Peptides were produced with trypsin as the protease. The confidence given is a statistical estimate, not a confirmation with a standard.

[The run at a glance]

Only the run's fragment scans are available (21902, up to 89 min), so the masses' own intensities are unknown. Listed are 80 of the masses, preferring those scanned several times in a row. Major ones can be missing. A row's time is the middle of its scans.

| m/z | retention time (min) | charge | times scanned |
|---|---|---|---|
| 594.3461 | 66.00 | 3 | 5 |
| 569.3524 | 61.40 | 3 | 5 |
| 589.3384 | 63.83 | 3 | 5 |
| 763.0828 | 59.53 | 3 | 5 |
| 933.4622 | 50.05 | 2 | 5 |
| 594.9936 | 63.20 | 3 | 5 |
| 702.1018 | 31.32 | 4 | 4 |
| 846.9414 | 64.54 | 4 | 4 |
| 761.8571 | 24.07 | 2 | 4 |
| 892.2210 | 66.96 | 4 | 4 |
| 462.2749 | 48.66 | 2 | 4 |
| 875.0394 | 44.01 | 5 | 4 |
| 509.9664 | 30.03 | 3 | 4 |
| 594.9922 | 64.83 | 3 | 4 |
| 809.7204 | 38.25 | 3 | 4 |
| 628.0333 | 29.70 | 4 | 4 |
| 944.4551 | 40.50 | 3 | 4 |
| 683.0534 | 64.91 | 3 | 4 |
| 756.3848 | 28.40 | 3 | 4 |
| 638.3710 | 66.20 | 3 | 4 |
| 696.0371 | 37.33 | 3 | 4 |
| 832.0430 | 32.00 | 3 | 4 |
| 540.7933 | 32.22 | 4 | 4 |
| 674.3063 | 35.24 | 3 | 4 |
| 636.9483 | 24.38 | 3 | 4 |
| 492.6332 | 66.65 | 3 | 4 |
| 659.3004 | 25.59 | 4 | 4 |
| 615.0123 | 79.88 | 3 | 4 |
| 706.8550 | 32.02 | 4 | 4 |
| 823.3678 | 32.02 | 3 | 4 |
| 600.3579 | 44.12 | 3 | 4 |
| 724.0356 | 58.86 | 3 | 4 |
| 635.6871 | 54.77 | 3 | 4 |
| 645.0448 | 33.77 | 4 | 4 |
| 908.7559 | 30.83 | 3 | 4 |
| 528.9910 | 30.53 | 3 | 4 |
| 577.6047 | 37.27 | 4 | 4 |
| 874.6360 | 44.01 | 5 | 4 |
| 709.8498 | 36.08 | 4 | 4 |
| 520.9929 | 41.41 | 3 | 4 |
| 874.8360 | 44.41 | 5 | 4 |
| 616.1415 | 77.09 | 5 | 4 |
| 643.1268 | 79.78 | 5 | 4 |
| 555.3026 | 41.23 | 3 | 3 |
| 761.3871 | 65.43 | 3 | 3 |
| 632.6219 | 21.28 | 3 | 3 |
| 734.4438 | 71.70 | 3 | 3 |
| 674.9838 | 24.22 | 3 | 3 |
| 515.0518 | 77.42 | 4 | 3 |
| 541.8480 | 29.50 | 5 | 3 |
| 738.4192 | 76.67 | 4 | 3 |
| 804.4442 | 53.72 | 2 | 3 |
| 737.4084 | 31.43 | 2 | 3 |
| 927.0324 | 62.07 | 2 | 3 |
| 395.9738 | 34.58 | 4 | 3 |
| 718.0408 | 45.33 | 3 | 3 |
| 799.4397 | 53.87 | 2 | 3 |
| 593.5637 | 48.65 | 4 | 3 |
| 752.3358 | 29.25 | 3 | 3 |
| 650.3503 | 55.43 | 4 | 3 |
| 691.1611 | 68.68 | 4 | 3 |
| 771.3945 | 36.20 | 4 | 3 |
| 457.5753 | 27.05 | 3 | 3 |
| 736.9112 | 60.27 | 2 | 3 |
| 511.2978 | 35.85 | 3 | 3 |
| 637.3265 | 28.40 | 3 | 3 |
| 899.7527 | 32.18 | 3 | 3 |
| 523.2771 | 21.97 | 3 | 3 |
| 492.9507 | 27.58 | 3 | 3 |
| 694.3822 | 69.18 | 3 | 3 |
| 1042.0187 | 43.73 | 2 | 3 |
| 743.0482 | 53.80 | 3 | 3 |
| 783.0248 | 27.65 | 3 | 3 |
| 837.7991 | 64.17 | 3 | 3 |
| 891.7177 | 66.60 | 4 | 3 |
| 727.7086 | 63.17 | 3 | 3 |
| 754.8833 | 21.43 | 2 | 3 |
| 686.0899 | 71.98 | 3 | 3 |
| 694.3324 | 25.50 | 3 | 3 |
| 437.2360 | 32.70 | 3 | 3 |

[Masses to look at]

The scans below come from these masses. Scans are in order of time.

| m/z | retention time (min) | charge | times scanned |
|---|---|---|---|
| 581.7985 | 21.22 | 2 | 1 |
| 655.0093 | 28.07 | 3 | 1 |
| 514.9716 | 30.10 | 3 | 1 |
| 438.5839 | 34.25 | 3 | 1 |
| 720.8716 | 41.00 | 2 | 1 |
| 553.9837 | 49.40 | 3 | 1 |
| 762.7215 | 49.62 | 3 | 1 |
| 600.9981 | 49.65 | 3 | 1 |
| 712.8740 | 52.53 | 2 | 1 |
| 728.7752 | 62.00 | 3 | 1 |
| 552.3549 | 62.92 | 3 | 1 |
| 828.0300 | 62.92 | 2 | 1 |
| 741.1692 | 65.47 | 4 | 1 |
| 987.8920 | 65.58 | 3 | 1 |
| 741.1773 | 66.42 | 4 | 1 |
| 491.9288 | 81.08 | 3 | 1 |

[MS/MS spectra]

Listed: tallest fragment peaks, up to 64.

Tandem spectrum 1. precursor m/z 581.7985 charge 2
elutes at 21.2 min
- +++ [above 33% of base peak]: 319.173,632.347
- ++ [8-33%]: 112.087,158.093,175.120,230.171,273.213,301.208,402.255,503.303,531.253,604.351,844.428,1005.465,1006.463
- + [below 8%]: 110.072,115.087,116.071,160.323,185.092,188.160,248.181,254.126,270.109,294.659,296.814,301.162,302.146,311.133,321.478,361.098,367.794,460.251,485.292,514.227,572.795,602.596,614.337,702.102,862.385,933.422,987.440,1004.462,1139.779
First choice: (tmt)-ATTEPDGSR
Chance of being right: 99%
Peak identities: 112.087 -> imm R-NH3; 158.093 -> y1-NH3; 175.120 -> y1; 230.171 -> cleaved tag; 270.109 -> internal PDG; 273.213 -> a1; 301.162 -> y3-H2O; 301.208 -> b1; 302.146 -> y3-NH3; 319.173 -> y3; 402.255 -> b2; 485.292 -> b3-H2O; 503.303 -> b3; 514.227 -> y5-NH3; 531.253 -> y5; 572.795 -> parent-H2O²⁺; 604.351 -> a4; 614.337 -> b4-H2O; 632.347 -> b4; 844.428 -> b6; 862.385 -> y8

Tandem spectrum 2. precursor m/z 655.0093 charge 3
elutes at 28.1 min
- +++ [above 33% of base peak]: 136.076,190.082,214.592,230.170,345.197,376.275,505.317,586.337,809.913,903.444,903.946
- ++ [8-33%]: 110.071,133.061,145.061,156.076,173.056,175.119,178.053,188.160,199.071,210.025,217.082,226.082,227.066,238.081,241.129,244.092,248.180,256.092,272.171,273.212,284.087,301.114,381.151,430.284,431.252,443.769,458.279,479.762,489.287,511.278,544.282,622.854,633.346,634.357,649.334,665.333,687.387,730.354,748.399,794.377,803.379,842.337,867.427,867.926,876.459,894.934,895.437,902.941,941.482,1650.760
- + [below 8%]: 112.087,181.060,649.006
First choice: (tmt)-DLQTRDEQNEEK(tmt)
Chance of being right: 99%
Peak identities: 112.087 -> imm R-NH3; 230.170 -> cleaved tag; 345.197 -> b1; 376.275 -> y1; 430.284 -> a2; 458.279 -> b2; 479.762 -> b6²⁺; 505.317 -> y2; 544.282 -> b7²⁺; 586.337 -> b3; 634.357 -> y3; 649.006 -> parent-H2O³⁺; 649.334 -> parent-NH3³⁺; 665.333 -> b9²⁺; 687.387 -> b4; 748.399 -> y4; 794.377 -> b11²⁺; 809.913 -> y11²⁺; 876.459 -> y5; 941.482 -> b6-NH3

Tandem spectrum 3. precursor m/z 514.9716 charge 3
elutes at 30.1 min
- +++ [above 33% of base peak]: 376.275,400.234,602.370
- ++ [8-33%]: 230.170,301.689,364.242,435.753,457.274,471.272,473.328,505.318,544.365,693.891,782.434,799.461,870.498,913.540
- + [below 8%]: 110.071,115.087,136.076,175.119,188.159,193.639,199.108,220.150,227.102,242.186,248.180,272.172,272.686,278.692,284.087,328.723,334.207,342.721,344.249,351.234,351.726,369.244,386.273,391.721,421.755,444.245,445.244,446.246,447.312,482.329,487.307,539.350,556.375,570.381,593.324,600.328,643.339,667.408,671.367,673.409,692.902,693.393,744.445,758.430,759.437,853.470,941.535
First choice: (tmt)-RLGQDAAPEK(tmt)
Chance of being right: 99%
Peak identities: 193.639 -> b1²⁺; 199.108 -> internal PE-CO; 227.102 -> internal PE; 230.170 -> cleaved tag; 278.692 -> b3²⁺; 301.689 -> y3²⁺; 334.207 -> b4-NH3²⁺; 342.721 -> b4²⁺; 376.275 -> y1; 386.273 -> b1; 391.721 -> b5-NH3²⁺; 400.234 -> b5²⁺; 435.753 -> b6²⁺; 471.272 -> b7²⁺; 482.329 -> b2-NH3; 487.307 -> y2-H2O; 505.318 -> y2; 539.350 -> b3-NH3; 556.375 -> b3; 602.370 -> y3; 667.408 -> b4-NH3; 673.409 -> y4; 744.445 -> y5; 782.434 -> b5-NH3; 799.461 -> b5; 853.470 -> b6-NH3; 870.498 -> b6; 913.540 -> a7; 941.535 -> b7

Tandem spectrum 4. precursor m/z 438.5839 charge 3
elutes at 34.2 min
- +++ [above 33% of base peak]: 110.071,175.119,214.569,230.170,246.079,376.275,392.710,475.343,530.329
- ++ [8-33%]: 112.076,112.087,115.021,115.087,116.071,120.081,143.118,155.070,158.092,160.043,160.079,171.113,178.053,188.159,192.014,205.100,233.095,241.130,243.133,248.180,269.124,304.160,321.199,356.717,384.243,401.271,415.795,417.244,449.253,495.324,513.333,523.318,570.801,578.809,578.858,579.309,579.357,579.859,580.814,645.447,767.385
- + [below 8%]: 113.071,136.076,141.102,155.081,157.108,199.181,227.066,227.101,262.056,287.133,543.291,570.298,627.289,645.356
First choice: unassigned

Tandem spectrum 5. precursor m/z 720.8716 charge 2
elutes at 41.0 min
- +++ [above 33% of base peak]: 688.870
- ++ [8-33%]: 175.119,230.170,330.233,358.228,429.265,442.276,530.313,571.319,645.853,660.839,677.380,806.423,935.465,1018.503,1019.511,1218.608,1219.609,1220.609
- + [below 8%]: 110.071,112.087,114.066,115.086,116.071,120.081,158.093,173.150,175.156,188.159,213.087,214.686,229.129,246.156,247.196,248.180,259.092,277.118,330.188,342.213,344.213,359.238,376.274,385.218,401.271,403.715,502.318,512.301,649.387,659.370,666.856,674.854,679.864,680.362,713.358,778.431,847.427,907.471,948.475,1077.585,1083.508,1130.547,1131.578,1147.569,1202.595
First choice: (tmt)-QATFEEM(ox)IAR
Chance of being right: 99%
Peak identities: 112.087 -> imm R-NH3; 120.081 -> imm F; 158.093 -> y1-NH3; 175.119 -> y1; 229.129 -> y2-NH3; 230.170 -> cleaved tag; 246.156 -> y2; 330.233 -> a1; 342.213 -> y3-NH3; 358.228 -> b1; 359.238 -> y3; 401.271 -> a2; 429.265 -> b2; 442.276 -> y4-CH4SO; 502.318 -> a3; 512.301 -> b3-H2O; 530.313 -> b3; 571.319 -> y5-CH4SO; 649.387 -> a4; 659.370 -> b4-H2O; 677.380 -> b4; 688.870 -> parent-CH4SO²⁺; 778.431 -> a5; 806.423 -> b5; 847.427 -> y7-CH4SO; 907.471 -> a6; 935.465 -> b6; 948.475 -> y8-CH4SO; 1018.503 -> b7-CH4SO; 1019.511 -> y9-CH4SO; 1083.508 -> y9

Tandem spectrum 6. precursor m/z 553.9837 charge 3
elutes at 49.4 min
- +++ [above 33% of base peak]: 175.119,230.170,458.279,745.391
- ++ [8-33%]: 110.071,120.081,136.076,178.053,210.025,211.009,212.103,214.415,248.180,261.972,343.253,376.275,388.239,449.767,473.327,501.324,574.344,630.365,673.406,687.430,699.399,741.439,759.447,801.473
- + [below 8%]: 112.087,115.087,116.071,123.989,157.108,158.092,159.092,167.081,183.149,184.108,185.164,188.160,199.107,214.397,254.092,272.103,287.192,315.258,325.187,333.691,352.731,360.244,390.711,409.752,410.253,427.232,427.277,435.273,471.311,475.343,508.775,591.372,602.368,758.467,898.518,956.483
First choice: (tmt)-GTLEDPNLFIRR
Chance of being right: 99%
Peak identities: 112.087 -> imm R-NH3; 120.081 -> imm F; 157.108 -> y1-H2O; 158.092 -> y1-NH3; 175.119 -> y1; 184.108 -> internal PN-CO; 212.103 -> internal PN; 230.170 -> cleaved tag; 287.192 -> b1; 325.187 -> internal PNL; 352.731 -> y5²⁺; 360.244 -> a2; 388.239 -> b2; 409.752 -> y6²⁺; 427.277 -> y3-NH3; 449.767 -> y7-NH3²⁺; 458.279 -> y7²⁺; 473.327 -> a3; 501.324 -> b3; 574.344 -> y4-NH3; 591.372 -> y4; 602.368 -> a4; 630.365 -> b4; 687.430 -> y5-NH3; 741.439 -> internal PNLFIR; 745.391 -> b5; 801.473 -> y6-NH3; 898.518 -> y7-NH3; 956.483 -> b7

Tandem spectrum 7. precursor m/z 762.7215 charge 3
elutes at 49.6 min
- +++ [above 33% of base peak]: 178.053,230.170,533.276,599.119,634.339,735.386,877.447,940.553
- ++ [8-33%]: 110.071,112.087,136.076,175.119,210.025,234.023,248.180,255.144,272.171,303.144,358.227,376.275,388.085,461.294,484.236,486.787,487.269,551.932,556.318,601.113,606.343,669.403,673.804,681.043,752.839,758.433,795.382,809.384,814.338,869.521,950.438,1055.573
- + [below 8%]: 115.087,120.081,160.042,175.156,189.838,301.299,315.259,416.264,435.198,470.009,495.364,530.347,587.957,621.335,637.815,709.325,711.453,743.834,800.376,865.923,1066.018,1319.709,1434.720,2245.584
First choice: (tmt)-STDYRDTYDASLLQGVPR
Chance of being right: 99%
Peak identities: 112.087 -> imm R-NH3; 136.076 -> imm Y; 175.119 -> y1; 230.170 -> cleaved tag; 255.144 -> y2-NH3; 272.171 -> y2; 435.198 -> internal DYR; 484.236 -> b6²⁺; 533.276 -> b3; 556.318 -> y5; 669.403 -> y6; 673.804 -> b9²⁺; 709.325 -> b10²⁺; 743.834 -> b11-H2O²⁺; 752.839 -> b11²⁺; 800.376 -> b12-H2O²⁺; 809.384 -> b12²⁺; 865.923 -> b13²⁺; 869.521 -> y8; 877.447 -> y15²⁺; 940.553 -> y9; 950.438 -> b6-NH3; 1055.573 -> y10; 1434.720 -> y13

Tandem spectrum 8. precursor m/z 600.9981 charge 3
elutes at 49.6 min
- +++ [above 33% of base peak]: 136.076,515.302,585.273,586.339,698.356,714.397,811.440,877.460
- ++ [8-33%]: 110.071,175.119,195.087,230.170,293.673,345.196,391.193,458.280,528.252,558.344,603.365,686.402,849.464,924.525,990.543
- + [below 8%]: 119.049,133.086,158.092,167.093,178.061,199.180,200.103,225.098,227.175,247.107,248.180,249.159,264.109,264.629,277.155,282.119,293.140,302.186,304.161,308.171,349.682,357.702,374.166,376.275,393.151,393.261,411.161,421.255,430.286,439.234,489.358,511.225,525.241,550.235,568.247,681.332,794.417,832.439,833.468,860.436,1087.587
First choice: (tmt)-DIGAQYIIIGHSER
Chance of being right: 99%
Peak identities: 110.071 -> imm H; 136.076 -> imm Y; 158.092 -> y1-NH3; 167.093 -> internal GH-CO; 175.119 -> y1; 195.087 -> internal GH; 199.180 -> internal II-CO; 200.103 -> internal AQ; 225.098 -> internal HS; 227.175 -> internal II; 230.170 -> cleaved tag; 249.159 -> internal YI-CO; 264.109 -> internal GHS-H2O; 264.629 -> y4²⁺; 277.155 -> internal YI; 282.119 -> internal GHS; 293.140 -> y5²⁺; 304.161 -> y2; 308.171 -> internal IGH; 345.196 -> b1; 349.682 -> y6²⁺; 374.166 -> y3-NH3; 391.193 -> y3; 411.161 -> internal GHSE; 421.255 -> internal IIGH; 430.286 -> a2; 458.280 -> b2; 511.225 -> y4-NH3; 515.302 -> b3; 528.252 -> y4; 558.344 -> a4; 568.247 -> y5-NH3; 585.273 -> y5; 586.339 -> b4; 681.332 -> y6-NH3; 686.402 -> a5; 698.356 -> y6; 714.397 -> b5; 794.417 -> y7-NH3; 811.440 -> y7; 849.464 -> a6; 860.436 -> b6-NH3; 877.460 -> b6; 924.525 -> y8; 990.543 -> b7; 1087.587 -> y9

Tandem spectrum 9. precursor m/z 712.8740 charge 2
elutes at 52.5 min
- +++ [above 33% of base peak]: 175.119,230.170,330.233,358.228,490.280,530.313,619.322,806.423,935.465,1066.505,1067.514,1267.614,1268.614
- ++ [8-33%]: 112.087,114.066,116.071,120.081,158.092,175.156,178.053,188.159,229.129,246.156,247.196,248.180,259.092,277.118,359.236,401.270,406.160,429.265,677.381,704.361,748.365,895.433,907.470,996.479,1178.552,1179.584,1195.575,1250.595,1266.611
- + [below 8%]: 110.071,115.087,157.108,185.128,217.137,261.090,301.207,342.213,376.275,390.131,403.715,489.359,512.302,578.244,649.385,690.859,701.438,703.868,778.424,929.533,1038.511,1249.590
Compared with scan 5, this peptide measures about 16.00 Da lighter. Shared peaks include that scan's b2, b3, b4, b5, b6, y1, y2 and y3. Moved by the same mass: that scan's y9 to 1067.514.
First choice: (tmt)-QATFEEMIAR
Chance of being right: 99%
Peak identities: 112.087 -> imm R-NH3; 120.081 -> imm F; 157.108 -> y1-H2O; 158.092 -> y1-NH3; 175.119 -> y1; 185.128 -> internal IA; 229.129 -> y2-NH3; 230.170 -> cleaved tag; 246.156 -> y2; 259.092 -> internal EE; 261.090 -> internal EM; 277.118 -> internal FE; 330.233 -> a1; 342.213 -> y3-NH3; 358.228 -> b1; 359.236 -> y3; 390.131 -> internal EEM; 401.270 -> a2; 406.160 -> internal FEE; 429.265 -> b2; 490.280 -> y4; 512.302 -> b3-H2O; 530.313 -> b3; 619.322 -> y5; 649.385 -> a4; 677.381 -> b4; 703.868 -> parent-H2O²⁺; 704.361 -> parent-NH3²⁺; 748.365 -> y6; 778.424 -> a5; 806.423 -> b5; 895.433 -> y7; 907.470 -> a6; 935.465 -> b6; 996.479 -> y8; 1038.511 -> a7; 1066.505 -> b7; 1067.514 -> y9; 1179.584 -> b8

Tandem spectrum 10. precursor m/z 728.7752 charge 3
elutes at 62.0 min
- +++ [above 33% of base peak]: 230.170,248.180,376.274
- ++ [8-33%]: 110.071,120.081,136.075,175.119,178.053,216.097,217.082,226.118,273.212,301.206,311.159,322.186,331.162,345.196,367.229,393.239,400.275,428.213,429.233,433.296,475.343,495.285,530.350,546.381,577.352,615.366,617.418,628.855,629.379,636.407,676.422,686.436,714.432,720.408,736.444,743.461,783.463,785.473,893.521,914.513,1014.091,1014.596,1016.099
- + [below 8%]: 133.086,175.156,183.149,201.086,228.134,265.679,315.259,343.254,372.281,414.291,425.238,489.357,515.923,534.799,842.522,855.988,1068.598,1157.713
First choice: (tmt)-AVTNVAELNALVERVK(tmt)
Chance of being right: 99%
Peak identities: 230.170 -> cleaved tag; 273.212 -> a1; 301.206 -> b1; 372.281 -> a2; 376.274 -> y1; 400.275 -> b2; 428.213 -> internal AELN; 475.343 -> y2; 615.366 -> b4; 686.436 -> a5; 714.432 -> b5; 743.461 -> y4-NH3; 785.473 -> b6; 842.522 -> y5-NH3; 914.513 -> b7; 1157.713 -> y8

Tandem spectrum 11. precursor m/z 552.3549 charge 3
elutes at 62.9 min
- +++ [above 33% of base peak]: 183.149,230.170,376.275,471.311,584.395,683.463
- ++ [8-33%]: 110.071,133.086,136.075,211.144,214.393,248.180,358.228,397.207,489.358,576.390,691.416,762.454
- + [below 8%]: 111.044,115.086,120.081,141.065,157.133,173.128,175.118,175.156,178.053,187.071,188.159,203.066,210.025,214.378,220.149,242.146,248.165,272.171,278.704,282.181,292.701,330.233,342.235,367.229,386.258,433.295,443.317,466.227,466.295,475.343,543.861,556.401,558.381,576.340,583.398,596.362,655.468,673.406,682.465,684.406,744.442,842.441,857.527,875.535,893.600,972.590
First choice: (tmt)-QLIVPLADSLK(tmt)
Chance of being right: 90%
Peak identities: 183.149 -> internal PL-CO; 187.071 -> internal AD; 203.066 -> internal DS; 211.144 -> internal PL; 230.170 -> cleaved tag; 282.181 -> internal PLA; 330.233 -> a1; 358.228 -> b1; 376.275 -> y1; 397.207 -> internal PLAD; 443.317 -> a2; 471.311 -> b2; 489.358 -> y2; 556.401 -> a3; 558.381 -> y3-H2O; 576.390 -> y3; 584.395 -> b3; 655.468 -> a4; 673.406 -> y4-H2O; 683.463 -> b4; 691.416 -> y4; 744.442 -> y5-H2O; 762.454 -> y5; 857.527 -> y6-H2O; 875.535 -> y6; 893.600 -> b6; 972.590 -> y7

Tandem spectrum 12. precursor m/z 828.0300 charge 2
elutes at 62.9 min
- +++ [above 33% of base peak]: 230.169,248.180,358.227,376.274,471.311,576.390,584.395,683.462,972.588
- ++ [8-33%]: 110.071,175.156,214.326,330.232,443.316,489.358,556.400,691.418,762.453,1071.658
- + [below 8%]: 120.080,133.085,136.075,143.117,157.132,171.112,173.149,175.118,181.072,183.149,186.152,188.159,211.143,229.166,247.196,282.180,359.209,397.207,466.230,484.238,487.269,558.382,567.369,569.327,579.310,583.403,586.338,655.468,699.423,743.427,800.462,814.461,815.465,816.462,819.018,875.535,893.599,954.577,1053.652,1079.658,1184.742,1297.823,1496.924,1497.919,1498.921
The same neutral mass as scan 11, in a different charge state and at about the same time. Recurring here: scan 11's b6, y1, y2, y3, y4, y5, y6 and y7.
First choice: (tmt)-QLIVPLADSLK(tmt)
Chance of being right: 90%
Peak identities: 183.149 -> internal PL-CO; 211.143 -> internal PL; 230.169 -> cleaved tag; 282.180 -> internal PLA; 330.232 -> a1; 358.227 -> b1; 376.274 -> y1; 397.207 -> internal PLAD; 443.316 -> a2; 471.311 -> b2; 484.238 -> internal PLADS; 489.358 -> y2; 556.400 -> a3; 558.382 -> y3-H2O; 567.369 -> b3-NH3; 576.390 -> y3; 584.395 -> b3; 655.468 -> a4; 683.462 -> b4; 691.418 -> y4; 762.453 -> y5; 819.018 -> parent-H2O²⁺; 875.535 -> y6; 893.599 -> b6; 954.577 -> y7-H2O; 972.588 -> y7; 1053.652 -> y8-H2O; 1071.658 -> y8; 1079.658 -> b8; 1184.742 -> y9; 1297.823 -> y10

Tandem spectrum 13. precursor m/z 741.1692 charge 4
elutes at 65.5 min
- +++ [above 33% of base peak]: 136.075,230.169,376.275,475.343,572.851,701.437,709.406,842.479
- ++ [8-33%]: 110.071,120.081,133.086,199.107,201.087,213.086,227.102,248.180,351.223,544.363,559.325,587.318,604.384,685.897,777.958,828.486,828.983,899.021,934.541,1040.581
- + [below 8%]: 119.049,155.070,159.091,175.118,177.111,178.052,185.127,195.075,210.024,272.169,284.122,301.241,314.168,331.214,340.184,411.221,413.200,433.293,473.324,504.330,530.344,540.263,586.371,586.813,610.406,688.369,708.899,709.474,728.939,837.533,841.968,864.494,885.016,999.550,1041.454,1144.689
First choice: (tmt)-TLDEVK(tmt)PEIAELAETYPEVK(tmt)
Chance of being right: 99%
Peak identities: 136.075 -> imm Y; 185.127 -> internal IA; 199.107 -> internal PE-CO; 201.087 -> internal AE; 227.102 -> internal PE; 230.169 -> cleaved tag; 314.168 -> internal EIA; 331.214 -> b1; 340.184 -> internal PEI; 351.223 -> y4²⁺; 376.275 -> y1; 411.221 -> internal PEIA; 475.343 -> y2; 540.263 -> internal PEIAE; 559.325 -> b3; 572.851 -> b6²⁺; 586.371 -> y3-H2O; 604.384 -> y3; 685.897 -> b8²⁺; 688.369 -> b4; 701.437 -> y4; 777.958 -> b10²⁺; 842.479 -> b11²⁺; 864.494 -> y5; 899.021 -> b12²⁺; 934.541 -> b13²⁺; 1040.581 -> b15-H2O²⁺; 1144.689 -> b6

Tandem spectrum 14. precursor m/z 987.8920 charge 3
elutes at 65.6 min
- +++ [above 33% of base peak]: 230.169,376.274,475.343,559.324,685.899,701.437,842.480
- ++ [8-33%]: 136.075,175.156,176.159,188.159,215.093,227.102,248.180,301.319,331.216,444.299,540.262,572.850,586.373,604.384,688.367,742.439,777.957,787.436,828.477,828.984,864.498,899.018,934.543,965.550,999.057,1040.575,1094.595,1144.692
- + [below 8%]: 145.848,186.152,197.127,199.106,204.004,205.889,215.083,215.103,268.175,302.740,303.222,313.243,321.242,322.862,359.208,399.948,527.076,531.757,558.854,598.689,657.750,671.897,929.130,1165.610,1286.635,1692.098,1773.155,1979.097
Same neutral mass as scan 13, in a different charge state and at about the same time. The peaks in common include that scan's b11²⁺, b12²⁺, b13²⁺, y1, y2, y3, y4 and y5.
First choice: (tmt)-TLDEVK(tmt)PEIAELAETYPEVK(tmt)
Chance of being right: 99%
Peak identities: 136.075 -> imm Y; 199.106 -> internal PE-CO; 227.102 -> internal PE; 230.169 -> cleaved tag; 303.222 -> a1; 331.216 -> b1; 376.274 -> y1; 444.299 -> b2; 475.343 -> y2; 540.262 -> internal PEIAE; 559.324 -> b3; 572.850 -> b6²⁺; 586.373 -> y3-H2O; 604.384 -> y3; 685.899 -> b8²⁺; 688.367 -> b4; 701.437 -> y4; 742.439 -> b9²⁺; 777.957 -> b10²⁺; 787.436 -> b5; 842.480 -> b11²⁺; 864.498 -> y5; 899.018 -> b12²⁺; 934.543 -> b13²⁺; 965.550 -> y6; 999.057 -> b14²⁺; 1040.575 -> b15-H2O²⁺; 1094.595 -> y7; 1144.692 -> b6; 1979.097 -> b14-H2O

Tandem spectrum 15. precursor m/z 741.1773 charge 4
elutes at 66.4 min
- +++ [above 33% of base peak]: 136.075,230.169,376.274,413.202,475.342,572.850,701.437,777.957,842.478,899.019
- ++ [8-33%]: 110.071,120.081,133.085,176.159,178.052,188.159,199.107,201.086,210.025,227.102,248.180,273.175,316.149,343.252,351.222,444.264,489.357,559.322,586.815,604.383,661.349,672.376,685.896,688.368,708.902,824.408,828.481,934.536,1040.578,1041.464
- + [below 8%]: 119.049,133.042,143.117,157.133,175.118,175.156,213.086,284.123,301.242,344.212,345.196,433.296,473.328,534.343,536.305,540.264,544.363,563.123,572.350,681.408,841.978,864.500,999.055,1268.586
Same neutral mass as scan 14, at another charge. Shared peaks include scan 14's b12²⁺, b13²⁺, b14²⁺, y1, y2, y3, y4 and y5.
First choice: (tmt)-TLDEVK(tmt)PEIAELAETYPEVK(tmt)
Chance of being right: 90%
Peak identities: 136.075 -> imm Y; 199.107 -> internal PE-CO; 201.086 -> internal AE; 227.102 -> internal PE; 230.169 -> cleaved tag; 351.222 -> y4²⁺; 376.274 -> y1; 475.342 -> y2; 540.264 -> internal PEIAE; 559.322 -> b3; 572.850 -> b6²⁺; 604.383 -> y3; 685.896 -> b8²⁺; 688.368 -> b4; 701.437 -> y4; 777.957 -> b10²⁺; 842.478 -> b11²⁺; 864.500 -> y5; 899.019 -> b12²⁺; 934.536 -> b13²⁺; 999.055 -> b14²⁺; 1040.578 -> b15-H2O²⁺

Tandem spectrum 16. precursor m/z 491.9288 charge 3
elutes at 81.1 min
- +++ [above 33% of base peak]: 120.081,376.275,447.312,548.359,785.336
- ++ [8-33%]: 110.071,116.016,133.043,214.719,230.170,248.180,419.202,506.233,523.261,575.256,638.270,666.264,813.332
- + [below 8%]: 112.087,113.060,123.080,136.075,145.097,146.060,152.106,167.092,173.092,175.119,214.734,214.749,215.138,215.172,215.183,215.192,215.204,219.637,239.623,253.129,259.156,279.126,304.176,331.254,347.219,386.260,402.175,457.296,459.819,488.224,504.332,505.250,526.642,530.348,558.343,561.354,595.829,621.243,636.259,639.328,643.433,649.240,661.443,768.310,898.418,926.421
First choice: RFDSC(cam)FLTAK(tmt)
Chance of being right: 99%
Peak identities: 112.087 -> imm R-NH3; 120.081 -> imm F; 133.043 -> imm C(cam); 145.097 -> internal TA-CO; 173.092 -> internal TA; 215.138 -> internal LT; 230.170 -> cleaved tag; 304.176 -> b2; 376.275 -> y1; 402.175 -> b3-NH3; 419.202 -> b3; 447.312 -> y2; 488.224 -> b4-H2O; 506.233 -> b4; 530.348 -> y3-H2O; 548.359 -> y3; 638.270 -> a5; 643.433 -> y4-H2O; 649.240 -> b5-NH3; 661.443 -> y4; 666.264 -> b5; 785.336 -> a6; 813.332 -> b6; 898.418 -> a7; 926.421 -> b7

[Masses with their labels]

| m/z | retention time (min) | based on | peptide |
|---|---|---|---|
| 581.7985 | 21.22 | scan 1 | (tmt)-ATTEPDGSR |
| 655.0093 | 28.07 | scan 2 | (tmt)-DLQTRDEQNEEK(tmt) |
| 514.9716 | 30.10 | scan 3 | (tmt)-RLGQDAAPEK(tmt) |
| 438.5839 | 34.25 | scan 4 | unknown |
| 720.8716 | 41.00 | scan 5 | (tmt)-QATFEEM(ox)IAR |
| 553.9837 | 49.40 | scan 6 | (tmt)-GTLEDPNLFIRR |
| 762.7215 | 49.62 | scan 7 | (tmt)-STDYRDTYDASLLQGVPR |
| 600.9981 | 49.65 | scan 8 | (tmt)-DIGAQYIIIGHSER |
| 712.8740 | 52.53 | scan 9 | (tmt)-QATFEEMIAR |
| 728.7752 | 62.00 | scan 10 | (tmt)-AVTNVAELNALVERVK(tmt) |
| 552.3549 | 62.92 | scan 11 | (tmt)-QLIVPLADSLK(tmt) |
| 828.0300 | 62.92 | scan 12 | (tmt)-QLIVPLADSLK(tmt) |
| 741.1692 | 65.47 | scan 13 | (tmt)-TLDEVK(tmt)PEIAELAETYPEVK(tmt) |
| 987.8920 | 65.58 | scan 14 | (tmt)-TLDEVK(tmt)PEIAELAETYPEVK(tmt) |
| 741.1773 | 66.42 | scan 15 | (tmt)-TLDEVK(tmt)PEIAELAETYPEVK(tmt) |
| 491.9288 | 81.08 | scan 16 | RFDSC(cam)FLTAK(tmt) |